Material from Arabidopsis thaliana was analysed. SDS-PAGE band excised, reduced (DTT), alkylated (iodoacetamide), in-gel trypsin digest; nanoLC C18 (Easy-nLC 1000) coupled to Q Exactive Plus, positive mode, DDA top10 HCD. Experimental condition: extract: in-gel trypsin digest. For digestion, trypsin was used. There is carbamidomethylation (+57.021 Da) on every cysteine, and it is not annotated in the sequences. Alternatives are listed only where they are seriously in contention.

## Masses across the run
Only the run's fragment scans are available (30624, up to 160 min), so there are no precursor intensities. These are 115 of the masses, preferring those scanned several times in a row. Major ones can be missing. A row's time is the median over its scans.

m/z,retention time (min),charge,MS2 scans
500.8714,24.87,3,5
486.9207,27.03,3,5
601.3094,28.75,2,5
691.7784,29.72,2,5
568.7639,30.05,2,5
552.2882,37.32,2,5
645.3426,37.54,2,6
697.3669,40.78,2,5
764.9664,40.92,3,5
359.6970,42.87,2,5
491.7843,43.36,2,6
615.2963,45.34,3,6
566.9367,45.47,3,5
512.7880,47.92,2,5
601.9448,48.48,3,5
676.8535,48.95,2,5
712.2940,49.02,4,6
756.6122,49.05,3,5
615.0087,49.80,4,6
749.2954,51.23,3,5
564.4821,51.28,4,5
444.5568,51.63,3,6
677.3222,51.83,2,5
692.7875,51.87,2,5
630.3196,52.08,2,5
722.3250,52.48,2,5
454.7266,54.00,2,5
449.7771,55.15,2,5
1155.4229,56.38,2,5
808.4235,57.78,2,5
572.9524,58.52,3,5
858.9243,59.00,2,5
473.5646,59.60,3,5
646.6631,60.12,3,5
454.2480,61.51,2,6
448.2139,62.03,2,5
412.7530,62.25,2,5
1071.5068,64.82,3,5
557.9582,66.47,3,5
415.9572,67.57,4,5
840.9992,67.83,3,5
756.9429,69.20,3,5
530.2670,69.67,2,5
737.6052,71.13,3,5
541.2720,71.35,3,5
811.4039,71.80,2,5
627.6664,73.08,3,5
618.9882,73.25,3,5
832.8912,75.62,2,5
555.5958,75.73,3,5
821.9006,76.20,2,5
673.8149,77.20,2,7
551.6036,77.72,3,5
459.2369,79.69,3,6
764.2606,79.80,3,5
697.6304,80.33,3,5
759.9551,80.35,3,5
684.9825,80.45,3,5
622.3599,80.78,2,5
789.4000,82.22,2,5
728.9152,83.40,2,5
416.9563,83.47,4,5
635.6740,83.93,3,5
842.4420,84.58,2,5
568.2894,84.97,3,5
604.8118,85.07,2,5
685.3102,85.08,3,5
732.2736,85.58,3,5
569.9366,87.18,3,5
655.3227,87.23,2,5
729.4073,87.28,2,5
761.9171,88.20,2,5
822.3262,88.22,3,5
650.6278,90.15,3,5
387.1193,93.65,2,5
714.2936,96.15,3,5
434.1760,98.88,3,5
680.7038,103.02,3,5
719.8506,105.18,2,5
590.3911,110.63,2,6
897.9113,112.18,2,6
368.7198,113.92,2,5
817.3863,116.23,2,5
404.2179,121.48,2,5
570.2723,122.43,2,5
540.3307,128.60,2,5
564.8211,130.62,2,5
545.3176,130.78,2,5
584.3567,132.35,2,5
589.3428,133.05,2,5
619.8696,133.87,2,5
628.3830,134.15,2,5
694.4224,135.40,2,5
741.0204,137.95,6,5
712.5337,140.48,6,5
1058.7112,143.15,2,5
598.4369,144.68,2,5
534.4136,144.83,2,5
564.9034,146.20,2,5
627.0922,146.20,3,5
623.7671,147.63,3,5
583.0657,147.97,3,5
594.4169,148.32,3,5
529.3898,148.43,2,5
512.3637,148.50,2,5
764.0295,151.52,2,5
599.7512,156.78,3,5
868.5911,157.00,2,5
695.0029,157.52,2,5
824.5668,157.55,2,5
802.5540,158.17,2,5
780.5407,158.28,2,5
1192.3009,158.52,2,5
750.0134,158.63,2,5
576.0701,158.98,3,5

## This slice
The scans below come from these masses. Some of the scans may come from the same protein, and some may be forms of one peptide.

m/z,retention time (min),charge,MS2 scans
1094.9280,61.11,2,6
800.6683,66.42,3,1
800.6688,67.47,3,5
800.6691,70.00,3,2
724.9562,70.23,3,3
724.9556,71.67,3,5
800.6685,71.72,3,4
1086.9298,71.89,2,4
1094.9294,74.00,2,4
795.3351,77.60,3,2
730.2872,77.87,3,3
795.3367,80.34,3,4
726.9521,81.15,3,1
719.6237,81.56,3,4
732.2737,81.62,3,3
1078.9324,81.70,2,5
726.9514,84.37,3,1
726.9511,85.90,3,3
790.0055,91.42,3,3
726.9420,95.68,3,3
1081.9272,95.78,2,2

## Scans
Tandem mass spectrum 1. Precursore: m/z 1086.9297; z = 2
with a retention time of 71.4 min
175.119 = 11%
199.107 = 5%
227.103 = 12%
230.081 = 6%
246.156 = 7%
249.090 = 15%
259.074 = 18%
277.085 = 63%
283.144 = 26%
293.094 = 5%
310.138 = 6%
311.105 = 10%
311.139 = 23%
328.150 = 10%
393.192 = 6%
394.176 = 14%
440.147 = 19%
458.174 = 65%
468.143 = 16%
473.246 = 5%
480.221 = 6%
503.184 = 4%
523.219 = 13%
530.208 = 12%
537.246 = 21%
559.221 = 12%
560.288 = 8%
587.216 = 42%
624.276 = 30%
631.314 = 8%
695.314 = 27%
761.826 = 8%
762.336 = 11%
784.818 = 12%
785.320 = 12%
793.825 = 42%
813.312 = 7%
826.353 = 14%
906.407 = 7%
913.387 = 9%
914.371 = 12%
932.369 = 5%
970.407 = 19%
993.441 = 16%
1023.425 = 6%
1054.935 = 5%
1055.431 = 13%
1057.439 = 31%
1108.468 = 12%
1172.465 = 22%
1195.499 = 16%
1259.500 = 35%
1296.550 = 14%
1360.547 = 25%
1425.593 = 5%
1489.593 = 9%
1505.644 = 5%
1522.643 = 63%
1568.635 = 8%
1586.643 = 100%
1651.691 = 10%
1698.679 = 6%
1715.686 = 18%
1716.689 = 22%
Ranking:
#1 FYM[+15.9949]EPETSDSGSMASGSM[+15.9949]AR (confidence 99%)
Protein: Protein argonaute 1 (AGO1, O04379)
Peak assignments:
175.119	y1
246.156	y2
393.192	y3
480.221	y4
537.246	y5
624.276	y6
695.314	y7
826.353	y8
913.387	y9
970.407	y10
1057.439	y11
1172.465	y12
1259.500	y13
1360.547	y14
1489.593	y15
1586.643	y16
793.825	y16 2+
1715.686	y17
311.139	b2
458.174	b3
587.216	b4
813.312	b6
473.246	y5-CH4SO
631.314	y7-CH4SO
906.407	y10-CH4SO
993.441	y11-CH4SO
1108.468	y12-CH4SO
1195.499	y13-CH4SO
1296.550	y14-CH4SO
1425.593	y15-CH4SO
1522.643	y16-CH4SO
1568.635	y16-H2O
761.826	y16-CH4SO 2+
784.818	y16-H2O 2+
1651.691	y17-CH4SO
394.176	b3-CH4SO
523.219	b4-CH4SO
283.144	a2
559.221	a4
785.320	a6
1054.935	parent-CH4SO 2+
199.107	internal EP-CO
227.103	internal EP
249.090	internal M[+15.9949]E-CO
259.074	internal M[+15.9949]E-H2O
277.085	internal M[+15.9949]E
310.138	internal PET-H2O
311.105	internal YM[+15.9949]
328.150	internal PET
440.147	internal YM[+15.9949]E
503.184	internal M[+15.9949]EPE
530.208	internal PETSD
1055.431	parent-CH4SO 2+ M+1
1716.689	y17 M+1

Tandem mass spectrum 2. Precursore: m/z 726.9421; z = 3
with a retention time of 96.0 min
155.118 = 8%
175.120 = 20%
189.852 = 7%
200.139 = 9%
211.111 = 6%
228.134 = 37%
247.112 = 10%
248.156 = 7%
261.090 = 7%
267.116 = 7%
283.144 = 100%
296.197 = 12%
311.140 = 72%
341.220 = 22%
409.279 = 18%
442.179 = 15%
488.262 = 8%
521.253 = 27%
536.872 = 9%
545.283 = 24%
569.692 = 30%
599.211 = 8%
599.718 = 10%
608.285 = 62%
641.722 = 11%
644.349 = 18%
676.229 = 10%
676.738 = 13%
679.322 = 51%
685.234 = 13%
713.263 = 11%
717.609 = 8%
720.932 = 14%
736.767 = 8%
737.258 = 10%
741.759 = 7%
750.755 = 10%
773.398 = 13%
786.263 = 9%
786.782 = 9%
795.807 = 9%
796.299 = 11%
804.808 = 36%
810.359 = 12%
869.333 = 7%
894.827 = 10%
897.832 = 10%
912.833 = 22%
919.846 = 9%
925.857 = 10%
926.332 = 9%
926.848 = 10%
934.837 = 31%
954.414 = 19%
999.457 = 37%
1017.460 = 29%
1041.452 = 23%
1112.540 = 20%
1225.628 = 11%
Ranking:
#1 FYMEPETSDSGSMASGSMAR with a calcium ion in place of two protons (+37.947 Da) (unlocalised) (confidence 90%)
Protein: Protein argonaute 1 (AGO1, O04379)
Peak assignments:
175.120	y1
521.253	y5
608.285	y6
679.322	y7
810.359	y8
954.414	y10
1041.452	y11
804.808	y16 2+
869.333	y17 2+
934.837	y18 2+
311.140	b2
442.179	b3
795.807	y16-H2O 2+
796.299	y16-NH3 2+
926.332	y18-NH3 2+
283.144	a2
720.932	parent-H2O 3+
261.090	internal ME

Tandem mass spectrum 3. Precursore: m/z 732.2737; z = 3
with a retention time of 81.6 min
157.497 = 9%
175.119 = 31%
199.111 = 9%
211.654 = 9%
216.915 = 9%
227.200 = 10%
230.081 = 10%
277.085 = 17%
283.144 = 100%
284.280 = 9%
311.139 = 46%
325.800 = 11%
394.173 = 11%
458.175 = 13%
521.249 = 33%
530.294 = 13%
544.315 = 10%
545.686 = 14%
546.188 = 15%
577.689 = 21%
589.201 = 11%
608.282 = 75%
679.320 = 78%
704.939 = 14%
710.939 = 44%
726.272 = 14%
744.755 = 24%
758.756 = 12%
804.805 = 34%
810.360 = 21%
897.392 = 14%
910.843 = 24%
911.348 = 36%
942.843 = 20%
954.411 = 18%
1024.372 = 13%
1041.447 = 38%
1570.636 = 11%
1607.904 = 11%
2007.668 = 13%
Compared with scan 2, the neutral mass is about 15.99 Da heavier. Shared peaks include scan 2's y1, y5, y6, y7, y8, y10, y11 and y16 2+. Moved by the same mass, divided by the ion's charge: scan 2's b3 to 458.175, y18 2+ to 942.843.
Ranking:
#1 FYM[+15.9949]EPETSDSGSMASGSMAR + a calcium ion in place of two protons (+37.947 Da) (site open) (confidence 90%)
Protein: Protein argonaute 1 (AGO1, O04379)
Peak assignments:
175.119	y1
521.249	y5
608.282	y6
679.320	y7
810.360	y8
897.392	y9
954.411	y10
1041.447	y11
804.805	y16 2+
942.843	y18 2+
1024.372	y19 2+
311.139	b2
458.175	b3
910.843	y18-CH4SO 2+
394.173	b3-CH4SO
283.144	a2
710.939	parent-CH4SO 3+
726.272	parent-H2O 3+
277.085	internal M[+15.9949]E
911.348	y18-CH4SO 2+ M+1

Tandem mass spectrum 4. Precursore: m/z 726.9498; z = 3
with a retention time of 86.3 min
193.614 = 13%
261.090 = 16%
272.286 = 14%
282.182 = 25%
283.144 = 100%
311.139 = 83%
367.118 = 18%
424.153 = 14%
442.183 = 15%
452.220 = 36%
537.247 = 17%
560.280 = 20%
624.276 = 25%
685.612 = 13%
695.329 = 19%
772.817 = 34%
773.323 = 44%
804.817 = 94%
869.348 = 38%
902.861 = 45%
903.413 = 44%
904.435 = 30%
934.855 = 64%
Ranking:
#1 FYMEPETSDSGSMASGSM[+15.9949]AR with a sodium ion in place of a proton (+21.982 Da) (unlocalised) (confidence 40%)
Protein: Protein argonaute 1 (AGO1, O04379), if the peptide is right
Peak assignments:
537.247	y5
624.276	y6
804.817	y16 2+
869.348	y17 2+
934.855	y18 2+
311.139	b2
442.183	b3
560.280	y6-CH4SO
772.817	y16-CH4SO 2+
902.861	y18-CH4SO 2+
283.144	a2
261.090	internal ME
424.153	internal YME
773.323	y16-CH4SO 2+ M+1

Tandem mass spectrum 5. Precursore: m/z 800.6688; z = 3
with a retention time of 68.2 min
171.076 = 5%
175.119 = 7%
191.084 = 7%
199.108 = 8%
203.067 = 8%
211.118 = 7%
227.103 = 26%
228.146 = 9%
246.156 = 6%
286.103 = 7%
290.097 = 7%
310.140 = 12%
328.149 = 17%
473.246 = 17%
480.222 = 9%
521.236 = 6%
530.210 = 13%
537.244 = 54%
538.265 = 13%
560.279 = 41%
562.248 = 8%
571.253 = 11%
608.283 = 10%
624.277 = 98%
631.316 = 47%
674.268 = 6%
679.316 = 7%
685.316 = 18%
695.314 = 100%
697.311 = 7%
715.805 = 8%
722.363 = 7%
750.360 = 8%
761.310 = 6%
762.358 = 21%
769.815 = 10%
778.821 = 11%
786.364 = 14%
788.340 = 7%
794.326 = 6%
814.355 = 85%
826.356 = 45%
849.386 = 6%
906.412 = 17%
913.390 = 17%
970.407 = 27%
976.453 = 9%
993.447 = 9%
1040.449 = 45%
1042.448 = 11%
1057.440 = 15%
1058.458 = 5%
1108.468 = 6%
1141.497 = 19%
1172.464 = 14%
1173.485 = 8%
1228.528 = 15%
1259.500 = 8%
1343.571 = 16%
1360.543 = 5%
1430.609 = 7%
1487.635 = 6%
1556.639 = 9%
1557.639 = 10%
Relative to scan 1, this peptide measures about 227.14 Da heavier. Shared peaks include scan 1's y7, y8, y9, y10, y11, y12, y13 and y14. Moved by the same mass: scan 1's b3 to 685.316 (b5 here), b4 to 814.355 (b6 here), b6 to 1040.449 (b8 here).
Ranking:
#1 ARFYM[+15.9949]EPETSDSGSMASGSM[+15.9949]AR (confidence 99%)
Protein: Protein argonaute 1 (AGO1, O04379)
Peak assignments:
175.119	y1
246.156	y2
480.222	y4
537.244	y5
624.277	y6
695.314	y7
826.356	y8
913.390	y9
970.407	y10
1057.440	y11
1172.464	y12
1259.500	y13
1360.543	y14
228.146	b2
685.316	b5
814.355	b6
1040.449	b8
1141.497	b9
571.253	b9 2+
1228.528	b10
715.805	b12 2+
473.246	y5-CH4SO
560.279	y6-CH4SO
631.316	y7-CH4SO
762.358	y8-CH4SO
849.386	y9-CH4SO
906.412	y10-CH4SO
993.447	y11-CH4SO
1108.468	y12-CH4SO
211.118	b2-NH3
750.360	b6-CH4SO
976.453	b8-CH4SO
562.248	b9-H2O 2+
1556.639	b14-H2O
778.821	b14-H2O 2+
786.364	a6
199.108	internal EP-CO
203.067	internal SD
227.103	internal EP
290.097	internal SDS
310.140	internal PET-H2O
328.149	internal PET
530.210	internal PETSD
1557.639	b14-H2O M+1

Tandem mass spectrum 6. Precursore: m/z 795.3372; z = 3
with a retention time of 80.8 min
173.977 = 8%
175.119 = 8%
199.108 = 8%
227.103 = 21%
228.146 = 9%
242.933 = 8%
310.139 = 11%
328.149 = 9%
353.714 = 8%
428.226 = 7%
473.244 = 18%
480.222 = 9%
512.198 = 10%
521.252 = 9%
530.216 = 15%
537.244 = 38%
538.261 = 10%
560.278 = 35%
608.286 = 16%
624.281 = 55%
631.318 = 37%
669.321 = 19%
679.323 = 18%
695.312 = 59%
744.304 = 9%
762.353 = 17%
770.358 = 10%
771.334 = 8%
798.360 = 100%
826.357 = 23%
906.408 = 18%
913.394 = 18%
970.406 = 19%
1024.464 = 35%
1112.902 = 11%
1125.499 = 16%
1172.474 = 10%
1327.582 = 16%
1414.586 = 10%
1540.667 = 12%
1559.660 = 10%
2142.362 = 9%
Compared with scan 5, the neutral mass is about 15.99 Da lighter. The peaks in common include scan 5's y4, y5, y6, y7, y8, y9, y10 and y12. Shifted by that mass: that scan's b5 to 669.321, b6 to 798.360, b8 to 1024.464, b9 to 1125.499.
Ranking:
#1 ARFYMEPETSDSGSMASGSM[+15.9949]AR (confidence 98%)
Protein: Protein argonaute 1 (AGO1, O04379)
Peak assignments:
175.119	y1
480.222	y4
537.244	y5
624.281	y6
695.312	y7
826.357	y8
913.394	y9
970.406	y10
1172.474	y12
228.146	b2
669.321	b5
798.360	b6
1024.464	b8
1125.499	b9
1327.582	b11
1414.586	b12
560.278	y6-CH4SO
631.318	y7-CH4SO
762.353	y8-CH4SO
906.408	y10-CH4SO
521.252	b4-NH3
1540.667	b14-H2O
199.108	internal EP-CO
227.103	internal EP
310.139	internal PET-H2O
328.149	internal PET

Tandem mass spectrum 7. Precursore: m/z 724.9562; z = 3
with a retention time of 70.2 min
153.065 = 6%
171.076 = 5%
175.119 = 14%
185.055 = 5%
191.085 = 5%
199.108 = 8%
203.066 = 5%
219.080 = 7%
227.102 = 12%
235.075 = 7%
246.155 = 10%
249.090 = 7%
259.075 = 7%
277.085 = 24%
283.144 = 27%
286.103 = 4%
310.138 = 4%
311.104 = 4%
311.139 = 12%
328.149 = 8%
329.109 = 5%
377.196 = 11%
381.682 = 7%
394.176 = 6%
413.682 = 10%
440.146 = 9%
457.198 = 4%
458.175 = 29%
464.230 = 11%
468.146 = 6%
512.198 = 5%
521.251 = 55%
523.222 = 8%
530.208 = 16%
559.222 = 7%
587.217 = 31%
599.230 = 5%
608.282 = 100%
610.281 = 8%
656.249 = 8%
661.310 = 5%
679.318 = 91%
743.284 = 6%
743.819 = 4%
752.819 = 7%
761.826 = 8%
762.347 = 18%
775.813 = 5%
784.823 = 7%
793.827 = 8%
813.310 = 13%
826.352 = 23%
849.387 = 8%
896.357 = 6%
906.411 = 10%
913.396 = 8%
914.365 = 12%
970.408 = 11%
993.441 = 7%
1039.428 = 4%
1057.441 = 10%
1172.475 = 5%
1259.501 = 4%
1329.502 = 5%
Same neutral mass as scan 1, in a different charge state. A modification may sit on another residue here, which would move the fragments between the two sites. Shared peaks include that scan's y2, y8, y9, y10, y11, y12, y13 and y16 2+.
Ranking:
#1 FYM[+15.9949]EPETSDSGSM[+15.9949]ASGSMAR (confidence 99%)
Protein: Protein argonaute 1 (AGO1, O04379)
Peak assignments:
175.119	y1
246.155	y2
377.196	y3
464.230	y4
521.251	y5
608.282	y6
679.318	y7
826.352	y8
413.682	y8 2+
913.396	y9
457.198	y9 2+
970.408	y10
1057.441	y11
1172.475	y12
1259.501	y13
793.827	y16 2+
311.139	b2
458.175	b3
587.217	b4
813.310	b6
914.365	b7
661.310	y7-H2O
381.682	y8-CH4SO 2+
849.387	y9-CH4SO
906.411	y10-CH4SO
993.441	y11-CH4SO
1039.428	y11-H2O
761.826	y16-CH4SO 2+
784.823	y16-H2O 2+
394.176	b3-CH4SO
523.222	b4-CH4SO
896.357	b7-H2O
1329.502	b12-H2O
283.144	a2
559.222	a4
185.055	internal SD-H2O
191.085	internal M[+15.9949]A-CO
199.108	internal EP-CO
203.066	internal SD
219.080	internal M[+15.9949]A
227.102	internal EP
235.075	internal SM[+15.9949]
249.090	internal M[+15.9949]E-CO
259.075	internal M[+15.9949]E-H2O
277.085	internal M[+15.9949]E
310.138	internal PET-H2O
311.104	internal YM[+15.9949]
328.149	internal PET
440.146	internal YM[+15.9949]E
530.208	internal PETSD

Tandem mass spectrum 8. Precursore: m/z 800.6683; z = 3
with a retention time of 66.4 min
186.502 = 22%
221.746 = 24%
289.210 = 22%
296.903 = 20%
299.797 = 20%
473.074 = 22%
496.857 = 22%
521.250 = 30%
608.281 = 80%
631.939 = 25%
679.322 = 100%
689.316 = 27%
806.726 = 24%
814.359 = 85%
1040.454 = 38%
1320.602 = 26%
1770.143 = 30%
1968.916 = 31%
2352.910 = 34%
Against scan 7, the neutral mass is about 227.14 Da heavier. Shared peaks include that scan's y5, y6 and y7. Shifted by that mass: scan 7's b4 to 814.359 (b6 here), b6 to 1040.454 (b8 here).
Ranking:
#1 ARFYM[+15.9949]EPETSDSGSM[+15.9949]ASGSMAR (confidence 60%)
Protein: Protein argonaute 1 (AGO1, O04379), if the peptide is right
Peak assignments:
521.250	y5
608.281	y6
679.322	y7
814.359	b6
1040.454	b8

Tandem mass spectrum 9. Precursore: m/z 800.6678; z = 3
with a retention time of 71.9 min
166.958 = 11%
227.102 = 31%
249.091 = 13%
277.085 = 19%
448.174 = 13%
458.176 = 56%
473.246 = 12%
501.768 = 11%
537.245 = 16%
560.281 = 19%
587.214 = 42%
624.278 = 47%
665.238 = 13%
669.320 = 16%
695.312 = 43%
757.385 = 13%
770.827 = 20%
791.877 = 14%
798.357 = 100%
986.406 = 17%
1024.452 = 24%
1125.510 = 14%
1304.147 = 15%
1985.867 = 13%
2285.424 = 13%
The same precursor as scan 5, but 4 min later. A modification may sit on another residue here, which would move the fragments between the two sites. The peaks in common include that scan's y5, y6 and y7.
Ranking:
#1 ARFYMEPETSDSGSM[+15.9949]ASGSM[+15.9949]AR (confidence 90%)
Protein: Protein argonaute 1 (AGO1, O04379)
Peak assignments:
537.245	y5
624.278	y6
695.312	y7
986.406	y10
669.320	b5
798.357	b6
1024.452	b8
1125.510	b9
473.246	y5-CH4SO
560.281	y6-CH4SO
770.827	b14-H2O 2+
227.102	internal EP

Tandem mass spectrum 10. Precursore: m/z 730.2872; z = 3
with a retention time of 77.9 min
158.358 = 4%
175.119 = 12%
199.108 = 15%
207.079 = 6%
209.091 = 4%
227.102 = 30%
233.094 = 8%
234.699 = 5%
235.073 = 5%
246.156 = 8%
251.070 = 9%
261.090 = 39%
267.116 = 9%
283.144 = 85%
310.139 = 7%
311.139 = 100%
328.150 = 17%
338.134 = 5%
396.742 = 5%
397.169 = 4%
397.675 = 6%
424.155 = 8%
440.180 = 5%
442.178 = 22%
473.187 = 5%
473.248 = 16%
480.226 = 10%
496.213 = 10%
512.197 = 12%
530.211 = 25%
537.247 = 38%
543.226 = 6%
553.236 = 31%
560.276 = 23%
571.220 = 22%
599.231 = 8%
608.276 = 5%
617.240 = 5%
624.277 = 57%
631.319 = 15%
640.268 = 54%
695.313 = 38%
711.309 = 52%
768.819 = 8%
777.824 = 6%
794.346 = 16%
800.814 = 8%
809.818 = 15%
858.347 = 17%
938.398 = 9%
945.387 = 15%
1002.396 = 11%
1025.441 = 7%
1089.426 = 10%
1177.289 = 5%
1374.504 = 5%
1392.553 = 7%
Relative to scan 7, this peptide measures about 15.99 Da heavier. The peaks in common include scan 7's b2, y1 and y2.
Ranking:
#1 FYMEPETSDSGSM[+15.9949]ASGSM[+31.9898]AR (confidence 85%)
Protein: Protein argonaute 1 (AGO1, O04379)
Peak assignments:
175.119	y1
246.156	y2
496.213	y4
553.236	y5
640.268	y6
711.309	y7
858.347	y8
945.387	y9
473.187	y9 2+
1002.396	y10
1089.426	y11
1392.553	y14
809.818	y16 2+
311.139	b2
442.178	b3
571.220	b4
794.346	y8-CH4SO
938.398	y10-CH4SO
777.824	y16-CH4SO 2+
800.814	y16-H2O 2+
283.144	a2
543.226	a4
199.108	internal EP-CO
207.079	internal SM[+15.9949]-CO
209.091	internal EP-H2O
227.102	internal EP
233.094	internal ME-CO
235.073	internal SM[+15.9949]
251.070	internal SM[+31.9898]
261.090	internal ME
310.139	internal PET-H2O
328.150	internal PET
424.155	internal YME
530.211	internal PETSD
617.240	internal PETSDS

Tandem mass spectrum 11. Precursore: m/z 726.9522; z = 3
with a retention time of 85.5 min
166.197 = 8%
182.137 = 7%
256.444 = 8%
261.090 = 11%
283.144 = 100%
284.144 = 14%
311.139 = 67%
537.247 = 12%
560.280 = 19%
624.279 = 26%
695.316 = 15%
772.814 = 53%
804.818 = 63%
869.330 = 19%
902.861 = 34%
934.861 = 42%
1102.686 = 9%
Ranking:
#1 FYMEPETSDSGSMASGSM[+15.9949]AR + a sodium ion in place of a proton (+21.982 Da) (site open) (confidence 40%)
Protein: Protein argonaute 1 (AGO1, O04379), if the peptide is right
Peak assignments:
537.247	y5
624.279	y6
695.316	y7
804.818	y16 2+
934.861	y18 2+
311.139	b2
560.280	y6-CH4SO
772.814	y16-CH4SO 2+
902.861	y18-CH4SO 2+
283.144	a2
261.090	internal ME

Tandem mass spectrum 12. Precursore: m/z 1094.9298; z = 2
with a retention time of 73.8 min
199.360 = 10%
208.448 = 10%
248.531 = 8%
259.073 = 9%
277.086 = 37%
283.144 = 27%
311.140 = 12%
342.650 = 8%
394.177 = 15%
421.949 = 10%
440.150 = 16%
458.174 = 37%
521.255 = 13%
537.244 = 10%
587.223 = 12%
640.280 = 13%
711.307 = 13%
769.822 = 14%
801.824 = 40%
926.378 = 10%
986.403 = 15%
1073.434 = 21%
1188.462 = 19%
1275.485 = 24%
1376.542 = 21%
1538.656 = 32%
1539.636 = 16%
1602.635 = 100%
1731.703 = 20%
Same neutral mass as scan 10, in a different charge state, but 4 min earlier. A modification may sit on another residue here, which would move the fragments between the two sites. Recurring here: scan 10's b2, y6 and y7.
Ranking:
#1 FYM[+15.9949]EPETSDSGSMASGSM[+31.9898]AR (confidence 75%)
Protein: Protein argonaute 1 (AGO1, O04379), if the peptide is right
Peak assignments:
640.280	y6
711.307	y7
986.403	y10
1073.434	y11
1188.462	y12
1275.485	y13
1376.542	y14
1602.635	y16
801.824	y16 2+
1731.703	y17
311.140	b2
458.174	b3
587.223	b4
394.177	b3-CH4SO
283.144	a2
259.073	internal M[+15.9949]E-H2O
277.086	internal M[+15.9949]E
440.150	internal YM[+15.9949]E

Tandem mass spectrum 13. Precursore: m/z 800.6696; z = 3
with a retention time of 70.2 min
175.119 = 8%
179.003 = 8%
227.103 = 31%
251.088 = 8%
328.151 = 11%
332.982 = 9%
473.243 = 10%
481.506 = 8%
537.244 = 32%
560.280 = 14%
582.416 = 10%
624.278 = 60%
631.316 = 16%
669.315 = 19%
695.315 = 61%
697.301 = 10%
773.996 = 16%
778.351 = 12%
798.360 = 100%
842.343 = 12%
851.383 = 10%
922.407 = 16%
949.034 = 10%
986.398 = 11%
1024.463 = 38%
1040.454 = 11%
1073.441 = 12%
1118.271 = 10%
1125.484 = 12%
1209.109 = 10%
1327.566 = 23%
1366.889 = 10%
Same precursor as scan 5, but 2 min later. A modification may sit on another residue here, which would move the fragments between the two sites. The peaks in common include that scan's y1, y5, y6 and y7.
Ranking:
#1 ARFYMEPETSDSGSM[+15.9949]ASGSM[+15.9949]AR (confidence 99%)
Protein: Protein argonaute 1 (AGO1, O04379)
Peak assignments:
175.119	y1
537.244	y5
624.278	y6
695.315	y7
842.343	y8
986.398	y10
1073.441	y11
669.315	b5
798.360	b6
1024.463	b8
1125.484	b9
1327.566	b11
473.243	y5-CH4SO
560.280	y6-CH4SO
631.316	y7-CH4SO
778.351	y8-CH4SO
922.407	y10-CH4SO
227.103	internal EP
328.151	internal PET

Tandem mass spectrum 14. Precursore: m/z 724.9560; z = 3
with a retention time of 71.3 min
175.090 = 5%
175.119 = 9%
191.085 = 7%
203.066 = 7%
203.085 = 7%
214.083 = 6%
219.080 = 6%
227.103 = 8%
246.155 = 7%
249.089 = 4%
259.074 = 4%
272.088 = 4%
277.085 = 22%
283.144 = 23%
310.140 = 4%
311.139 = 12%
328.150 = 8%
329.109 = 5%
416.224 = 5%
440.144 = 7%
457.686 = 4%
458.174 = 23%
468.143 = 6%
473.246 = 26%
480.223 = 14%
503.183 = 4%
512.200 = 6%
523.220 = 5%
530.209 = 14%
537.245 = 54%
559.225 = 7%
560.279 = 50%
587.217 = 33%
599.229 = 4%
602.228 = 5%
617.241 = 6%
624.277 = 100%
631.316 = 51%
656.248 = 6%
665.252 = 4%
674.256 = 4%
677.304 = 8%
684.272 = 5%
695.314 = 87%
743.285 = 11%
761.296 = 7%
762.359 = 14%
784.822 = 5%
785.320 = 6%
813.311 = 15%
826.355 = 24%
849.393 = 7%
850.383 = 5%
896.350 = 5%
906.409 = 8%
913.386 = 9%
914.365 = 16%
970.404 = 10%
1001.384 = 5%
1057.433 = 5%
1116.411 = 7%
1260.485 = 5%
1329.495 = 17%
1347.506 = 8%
The same precursor as scan 7. A modification may sit on another residue here, which would move the fragments between the two sites. Shared peaks include that scan's b6, b7, y1, y2, y8, y9, y10 and y11.
Ranking:
#1 FYM[+15.9949]EPETSDSGSMASGSM[+15.9949]AR (confidence 99%)
Protein: Protein argonaute 1 (AGO1, O04379)
Peak assignments:
175.119	y1
246.155	y2
480.223	y4
537.245	y5
624.277	y6
695.314	y7
826.355	y8
913.386	y9
970.404	y10
1057.433	y11
311.139	b2
458.174	b3
587.217	b4
684.272	b5
813.311	b6
914.365	b7
1001.384	b8
1116.411	b9
1260.485	b11
1347.506	b12
416.224	y4-CH4SO
473.246	y5-CH4SO
560.279	y6-CH4SO
631.316	y7-CH4SO
677.304	y7-H2O
762.359	y8-CH4SO
849.393	y9-CH4SO
906.409	y10-CH4SO
784.822	y16-H2O 2+
785.320	y16-NH3 2+
523.220	b4-CH4SO
896.350	b7-H2O
1329.495	b12-H2O
283.144	a2
559.225	a4
175.090	internal MA-CO
191.085	internal SM-CO
203.066	internal SD
203.085	internal MA
219.080	internal SM
227.103	internal EP
249.089	internal M[+15.9949]E-CO
259.074	internal M[+15.9949]E-H2O
277.085	internal M[+15.9949]E
310.140	internal PET-H2O
328.150	internal PET
503.183	internal M[+15.9949]EPE
530.209	internal PETSD
617.241	internal PETSDS

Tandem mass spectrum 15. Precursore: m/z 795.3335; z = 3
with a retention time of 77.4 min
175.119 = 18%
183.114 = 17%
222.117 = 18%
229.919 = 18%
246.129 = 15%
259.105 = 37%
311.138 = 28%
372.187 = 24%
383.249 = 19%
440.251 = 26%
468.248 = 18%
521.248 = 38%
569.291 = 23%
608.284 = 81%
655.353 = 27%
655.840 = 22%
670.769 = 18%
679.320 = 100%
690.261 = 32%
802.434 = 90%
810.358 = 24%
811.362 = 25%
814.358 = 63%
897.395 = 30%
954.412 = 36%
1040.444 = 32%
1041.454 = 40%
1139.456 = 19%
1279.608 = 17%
Compared with scan 9, the neutral mass is about 16.00 Da lighter. Moved by the same mass: that scan's y5 to 521.248, y6 to 608.284, y7 to 679.320.
Ranking:
#1 ARFYM[+15.9949]EPETSDSGSMASGSMAR (confidence 90%)
Protein: Protein argonaute 1 (AGO1, O04379)
Peak assignments:
175.119	y1
521.248	y5
608.284	y6
679.320	y7
810.358	y8
897.395	y9
954.412	y10
1041.454	y11
814.358	b6
1040.444	b8
1139.456	y12-NH3
311.138	internal FY

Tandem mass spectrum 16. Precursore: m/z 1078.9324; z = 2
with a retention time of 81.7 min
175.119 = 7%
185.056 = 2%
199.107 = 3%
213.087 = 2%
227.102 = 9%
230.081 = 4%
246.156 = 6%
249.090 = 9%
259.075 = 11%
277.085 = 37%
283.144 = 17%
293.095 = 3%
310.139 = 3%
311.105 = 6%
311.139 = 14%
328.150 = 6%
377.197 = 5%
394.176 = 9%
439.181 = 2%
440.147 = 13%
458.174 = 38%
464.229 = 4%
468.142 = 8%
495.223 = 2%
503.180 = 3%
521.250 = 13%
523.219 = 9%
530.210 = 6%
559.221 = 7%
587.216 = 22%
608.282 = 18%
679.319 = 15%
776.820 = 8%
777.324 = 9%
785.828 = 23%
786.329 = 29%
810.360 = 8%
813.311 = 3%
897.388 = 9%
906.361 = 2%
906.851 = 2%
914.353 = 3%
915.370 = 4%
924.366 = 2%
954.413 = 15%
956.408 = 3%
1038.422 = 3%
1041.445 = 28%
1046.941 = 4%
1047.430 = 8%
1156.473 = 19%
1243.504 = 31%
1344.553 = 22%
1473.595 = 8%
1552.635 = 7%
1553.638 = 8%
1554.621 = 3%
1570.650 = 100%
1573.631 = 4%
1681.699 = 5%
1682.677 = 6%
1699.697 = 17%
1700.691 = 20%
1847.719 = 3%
Relative to scan 1, the neutral mass is about 15.99 Da lighter. The peaks in common include that scan's b2, b3, b4, b6, y1 and y2. Shifted by that mass: that scan's y3 to 377.197, y4 to 464.229, y5 to 521.250, y6 to 608.282, y7 to 679.319.
Ranking:
#1 FYM[+15.9949]EPETSDSGSMASGSMAR (confidence 99%)
Protein: Protein argonaute 1 (AGO1, O04379)
Peak assignments:
175.119	y1
246.156	y2
377.197	y3
464.229	y4
521.250	y5
608.282	y6
679.319	y7
810.360	y8
897.388	y9
954.413	y10
1041.445	y11
1156.473	y12
1243.504	y13
1344.553	y14
1473.595	y15
1570.650	y16
785.828	y16 2+
1699.697	y17
311.139	b2
458.174	b3
587.216	b4
813.311	b6
914.353	b7
1552.635	y16-H2O
776.820	y16-H2O 2+
1682.677	y17-NH3
394.176	b3-CH4SO
523.219	b4-CH4SO
1847.719	b18-CH4SO
283.144	a2
559.221	a4
199.107	internal EP-CO
227.102	internal EP
249.090	internal M[+15.9949]E-CO
259.075	internal M[+15.9949]E-H2O
277.085	internal M[+15.9949]E
310.139	internal PET-H2O
311.105	internal YM[+15.9949]
328.150	internal PET
440.147	internal YM[+15.9949]E
503.180	internal M[+15.9949]EPE
530.210	internal PETSD
777.324	y16-H2O 2+ M+1
786.329	y16 2+ M+1
1553.638	y16-H2O M+1
1700.691	y17 M+1

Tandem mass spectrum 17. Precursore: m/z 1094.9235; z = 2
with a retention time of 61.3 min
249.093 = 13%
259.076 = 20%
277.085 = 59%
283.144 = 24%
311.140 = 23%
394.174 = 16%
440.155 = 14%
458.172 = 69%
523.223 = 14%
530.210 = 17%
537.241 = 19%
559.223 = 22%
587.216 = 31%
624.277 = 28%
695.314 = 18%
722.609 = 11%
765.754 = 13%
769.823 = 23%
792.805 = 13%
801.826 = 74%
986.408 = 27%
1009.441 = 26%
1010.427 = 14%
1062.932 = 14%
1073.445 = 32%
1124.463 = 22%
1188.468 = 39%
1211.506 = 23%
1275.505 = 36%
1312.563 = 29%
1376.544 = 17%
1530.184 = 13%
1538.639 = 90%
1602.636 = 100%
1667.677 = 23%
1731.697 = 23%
Ranking:
#1 FYM[+15.9949]EPETSDSGSM[+31.9898]ASGSMAR (confidence 25%)
#2 FYM[+15.9949]EPETSDSGSMASGSM[+31.9898]AR (confidence 10%)
The fragments leave the site open.
Protein: Protein argonaute 1 (AGO1, O04379), if the peptide is right
Peak assignments, assuming the first:
986.408	y10
1073.445	y11
1188.468	y12
1275.505	y13
1376.544	y14
1602.636	y16
801.826	y16 2+
1731.697	y17
311.140	b2
458.172	b3
587.216	b4
792.805	y16-H2O 2+
523.223	b4-CH4SO
283.144	a2
559.223	a4
1062.932	parent-CH4SO 2+
249.093	internal M[+15.9949]E-CO
259.076	internal M[+15.9949]E-H2O
277.085	internal M[+15.9949]E
530.210	internal PETSD

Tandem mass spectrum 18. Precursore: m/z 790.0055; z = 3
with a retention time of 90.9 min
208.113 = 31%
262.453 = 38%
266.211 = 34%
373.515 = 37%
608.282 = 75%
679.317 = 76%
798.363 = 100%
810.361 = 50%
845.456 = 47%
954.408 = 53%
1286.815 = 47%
Compared with scan 15, the neutral mass is about 15.98 Da lighter. Shared peaks include scan 15's y6, y7, y8 and y10. Moved by the same mass: that scan's b6 to 798.363.
Ranking:
#1 ARFYMEPETSDSGSMASGSMAR (confidence 60%)
Protein: Protein argonaute 1 (AGO1, O04379), if the peptide is right
Peak assignments:
608.282	y6
679.317	y7
810.361	y8
954.408	y10
798.363	b6

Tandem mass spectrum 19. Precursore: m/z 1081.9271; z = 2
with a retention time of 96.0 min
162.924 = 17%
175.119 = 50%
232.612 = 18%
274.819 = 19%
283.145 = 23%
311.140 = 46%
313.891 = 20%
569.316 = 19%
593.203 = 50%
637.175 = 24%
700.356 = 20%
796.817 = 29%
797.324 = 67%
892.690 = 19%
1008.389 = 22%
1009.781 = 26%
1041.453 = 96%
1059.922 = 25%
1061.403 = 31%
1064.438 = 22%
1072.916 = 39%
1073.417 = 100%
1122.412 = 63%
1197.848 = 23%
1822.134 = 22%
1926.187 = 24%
Ranking:
#1 FYMEPETSDSGSMASGSMAR, carrying a sodium ion in place of a proton (+21.982 Da) at an undetermined site (confidence 40%)
Protein: Protein argonaute 1 (AGO1, O04379), if the peptide is right
Peak assignments:
175.119	y1
1041.453	y11
796.817	y16 2+
1008.389	y19 2+
311.140	b2
797.324	b6
1122.412	b9
283.145	a2
1072.916	parent-H2O 2+
1073.417	parent-NH3 2+

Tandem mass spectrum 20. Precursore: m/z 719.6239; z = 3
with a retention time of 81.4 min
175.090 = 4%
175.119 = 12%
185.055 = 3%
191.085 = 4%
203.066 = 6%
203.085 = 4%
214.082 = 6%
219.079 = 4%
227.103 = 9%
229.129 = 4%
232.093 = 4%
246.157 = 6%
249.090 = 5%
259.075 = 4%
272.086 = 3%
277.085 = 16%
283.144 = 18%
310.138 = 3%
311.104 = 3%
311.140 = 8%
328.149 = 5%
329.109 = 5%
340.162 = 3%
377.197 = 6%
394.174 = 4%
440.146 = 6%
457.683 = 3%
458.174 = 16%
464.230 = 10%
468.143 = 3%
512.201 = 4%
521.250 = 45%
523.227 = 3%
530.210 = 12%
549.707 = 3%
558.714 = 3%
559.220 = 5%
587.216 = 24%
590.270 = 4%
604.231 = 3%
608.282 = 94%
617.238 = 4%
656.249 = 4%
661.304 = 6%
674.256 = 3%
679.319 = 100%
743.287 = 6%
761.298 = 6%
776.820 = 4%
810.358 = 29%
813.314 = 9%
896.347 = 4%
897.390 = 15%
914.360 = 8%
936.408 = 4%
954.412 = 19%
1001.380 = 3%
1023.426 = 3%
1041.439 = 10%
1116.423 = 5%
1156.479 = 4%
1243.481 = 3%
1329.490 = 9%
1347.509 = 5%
Same neutral mass as scan 16, in a different charge state and at about the same time. Shared peaks include that scan's y5, y6, y7, y8, y9, y10, y11 and y12.
Ranking:
#1 FYM[+15.9949]EPETSDSGSMASGSMAR (confidence 99%)
Protein: Protein argonaute 1 (AGO1, O04379)
Peak assignments:
175.119	y1
246.157	y2
377.197	y3
464.230	y4
521.250	y5
608.282	y6
679.319	y7
340.162	y7 2+
810.358	y8
897.390	y9
954.412	y10
1041.439	y11
1156.479	y12
311.140	b2
458.174	b3
587.216	b4
813.314	b6
914.360	b7
1001.380	b8
1116.423	b9
1347.509	b12
229.129	y2-NH3
590.270	y6-H2O
661.304	y7-H2O
936.408	y10-H2O
1023.426	y11-H2O
776.820	y16-H2O 2+
394.174	b3-CH4SO
896.347	b7-H2O
1329.490	b12-H2O
283.144	a2
559.220	a4
175.090	internal MA-CO
185.055	internal SD-H2O
191.085	internal SM-CO
203.066	internal SD
203.085	internal MA
214.082	internal SGS-H2O
219.079	internal SM
227.103	internal EP
232.093	internal SGS
249.090	internal M[+15.9949]E-CO
259.075	internal M[+15.9949]E-H2O
277.085	internal M[+15.9949]E
310.138	internal PET-H2O
311.104	internal YM[+15.9949]
328.149	internal PET
440.146	internal YM[+15.9949]E
530.210	internal PETSD
617.238	internal PETSDS

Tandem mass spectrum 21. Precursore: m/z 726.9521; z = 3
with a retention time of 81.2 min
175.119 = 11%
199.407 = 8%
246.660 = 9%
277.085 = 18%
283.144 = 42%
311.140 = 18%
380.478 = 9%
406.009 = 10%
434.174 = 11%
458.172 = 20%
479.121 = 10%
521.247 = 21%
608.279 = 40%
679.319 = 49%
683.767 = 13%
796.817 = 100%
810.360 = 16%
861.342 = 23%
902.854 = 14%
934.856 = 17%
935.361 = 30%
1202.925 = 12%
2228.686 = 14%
Ranking:
#1 FYM[+15.9949]EPETSDSGSMASGSMAR, carrying a sodium ion in place of a proton (+21.982 Da) at an undetermined site (confidence 40%)
Protein: Protein argonaute 1 (AGO1, O04379), if the peptide is right
Peak assignments:
175.119	y1
521.247	y5
608.279	y6
679.319	y7
810.360	y8
683.767	y14 2+
796.817	y16 2+
861.342	y17 2+
934.856	y18 2+
311.140	b2
458.172	b3
902.854	y18-CH4SO 2+
283.144	a2
277.085	internal M[+15.9949]E
935.361	y18 2+ M+1

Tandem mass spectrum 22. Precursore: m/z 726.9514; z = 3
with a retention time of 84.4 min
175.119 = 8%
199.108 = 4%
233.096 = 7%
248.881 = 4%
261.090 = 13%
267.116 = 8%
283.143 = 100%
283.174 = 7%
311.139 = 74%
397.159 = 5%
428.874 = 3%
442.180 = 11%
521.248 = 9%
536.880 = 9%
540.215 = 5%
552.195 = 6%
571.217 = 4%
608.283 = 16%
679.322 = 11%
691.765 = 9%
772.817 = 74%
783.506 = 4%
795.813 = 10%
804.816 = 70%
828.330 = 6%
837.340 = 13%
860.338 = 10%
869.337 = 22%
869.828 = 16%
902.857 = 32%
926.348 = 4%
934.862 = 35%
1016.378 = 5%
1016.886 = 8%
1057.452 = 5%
Compared with scan 7, this peptide measures about 5.99 Da heavier. Recurring here: scan 7's b2, y1, y5, y6, y7 and y11.
Ranking:
#1 FYMEPETSDSGSM[+15.9949]ASGSMAR with a sodium ion in place of a proton (+21.982 Da); the site is not settled (confidence 90%)
Protein: Protein argonaute 1 (AGO1, O04379)
Peak assignments:
175.119	y1
521.248	y5
608.283	y6
679.322	y7
1057.452	y11
691.765	y14 2+
804.816	y16 2+
869.337	y17 2+
934.862	y18 2+
1016.378	y19 2+
311.139	b2
442.180	b3
571.217	b4
772.817	y16-CH4SO 2+
795.813	y16-H2O 2+
837.340	y17-CH4SO 2+
860.338	y17-H2O 2+
902.857	y18-CH4SO 2+
926.348	y18-NH3 2+
283.143	a2
233.096	internal ME-CO
261.090	internal ME
552.195	internal PETSD[+21.9819]
1016.886	y19 2+ M+1

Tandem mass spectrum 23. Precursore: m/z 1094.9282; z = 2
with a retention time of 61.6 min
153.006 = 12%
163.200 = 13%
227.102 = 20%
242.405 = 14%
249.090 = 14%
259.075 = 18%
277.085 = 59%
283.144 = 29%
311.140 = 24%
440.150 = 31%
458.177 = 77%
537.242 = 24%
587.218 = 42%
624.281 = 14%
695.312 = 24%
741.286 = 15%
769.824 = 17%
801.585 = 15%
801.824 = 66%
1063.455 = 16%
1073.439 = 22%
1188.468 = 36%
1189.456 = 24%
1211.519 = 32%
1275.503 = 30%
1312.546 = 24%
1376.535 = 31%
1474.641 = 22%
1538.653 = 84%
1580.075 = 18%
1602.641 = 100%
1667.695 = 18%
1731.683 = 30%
Ranking:
#1 FYM[+15.9949]EPETSDSGSM[+31.9898]ASGSMAR (confidence 25%)
#2 FYM[+15.9949]EPETSDSGSMASGSM[+31.9898]AR (confidence 10%)
The fragments leave the site open.
Protein: Protein argonaute 1 (AGO1, O04379), if the peptide is right
Peak assignments, assuming the first:
1073.439	y11
1188.468	y12
1275.503	y13
1376.535	y14
1602.641	y16
801.824	y16 2+
1731.683	y17
311.140	b2
458.177	b3
587.218	b4
283.144	a2
227.102	internal EP
249.090	internal M[+15.9949]E-CO
259.075	internal M[+15.9949]E-H2O
277.085	internal M[+15.9949]E
440.150	internal YM[+15.9949]E

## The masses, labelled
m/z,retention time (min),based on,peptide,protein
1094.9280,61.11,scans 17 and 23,FYM[+15.9949]EPETSDSGSM[+31.9898]ASGSMAR (only a guess),"AGO1, if the peptide is right"
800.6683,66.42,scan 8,ARFYM[+15.9949]EPETSDSGSM[+15.9949]ASGSMAR (uncertain),"AGO1, if the peptide is right"
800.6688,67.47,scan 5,ARFYM[+15.9949]EPETSDSGSMASGSM[+15.9949]AR,AGO1
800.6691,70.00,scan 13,ARFYMEPETSDSGSM[+15.9949]ASGSM[+15.9949]AR,AGO1
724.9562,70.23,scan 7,FYM[+15.9949]EPETSDSGSM[+15.9949]ASGSMAR,AGO1
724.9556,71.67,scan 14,FYM[+15.9949]EPETSDSGSMASGSM[+15.9949]AR,AGO1
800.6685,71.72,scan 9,ARFYMEPETSDSGSM[+15.9949]ASGSM[+15.9949]AR,AGO1
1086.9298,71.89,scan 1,FYM[+15.9949]EPETSDSGSMASGSM[+15.9949]AR,AGO1
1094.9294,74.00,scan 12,FYM[+15.9949]EPETSDSGSMASGSM[+31.9898]AR (uncertain),"AGO1, if the peptide is right"
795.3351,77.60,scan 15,ARFYM[+15.9949]EPETSDSGSMASGSMAR,AGO1
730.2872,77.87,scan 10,FYMEPETSDSGSM[+15.9949]ASGSM[+31.9898]AR,AGO1
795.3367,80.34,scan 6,ARFYMEPETSDSGSMASGSM[+15.9949]AR,AGO1
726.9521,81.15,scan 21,FYM[+15.9949]EPETSDSGSMASGSMAR + a sodium ion in place of a proton (+21.982 Da) (site open) (only a guess),"AGO1, if the peptide is right"
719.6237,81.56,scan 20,FYM[+15.9949]EPETSDSGSMASGSMAR,AGO1
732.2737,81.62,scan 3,"FYM[+15.9949]EPETSDSGSMASGSMAR plus a calcium ion in place of two protons (+37.947 Da), site not determined",AGO1
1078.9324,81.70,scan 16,FYM[+15.9949]EPETSDSGSMASGSMAR,AGO1
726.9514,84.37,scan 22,FYMEPETSDSGSM[+15.9949]ASGSMAR with a sodium ion in place of a proton (+21.982 Da); the site is not settled,AGO1
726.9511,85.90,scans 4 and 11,"FYMEPETSDSGSMASGSM[+15.9949]AR, carrying a sodium ion in place of a proton (+21.982 Da) at an undetermined site (only a guess)","AGO1, if the peptide is right"
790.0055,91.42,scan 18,ARFYMEPETSDSGSMASGSMAR (uncertain),"AGO1, if the peptide is right"
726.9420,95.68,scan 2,FYMEPETSDSGSMASGSMAR + a calcium ion in place of two protons (+37.947 Da) (site open),AGO1
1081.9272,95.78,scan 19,FYMEPETSDSGSMASGSMAR + a sodium ion in place of a proton (+21.982 Da) (site open) (only a guess),"AGO1, if the peptide is right"

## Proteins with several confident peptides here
- Scans 1, 2, 3, 5, 6, 7, 9, 10, 13, 14, 15, 16, 20 and 22: 2 peptides of Protein argonaute 1 (AGO1, O04379). These scans cover residues 992-1013 of its 1048 residues. Scans 4, 8, 11, 12, 17, 18, 19, 21 and 23 may belong here too.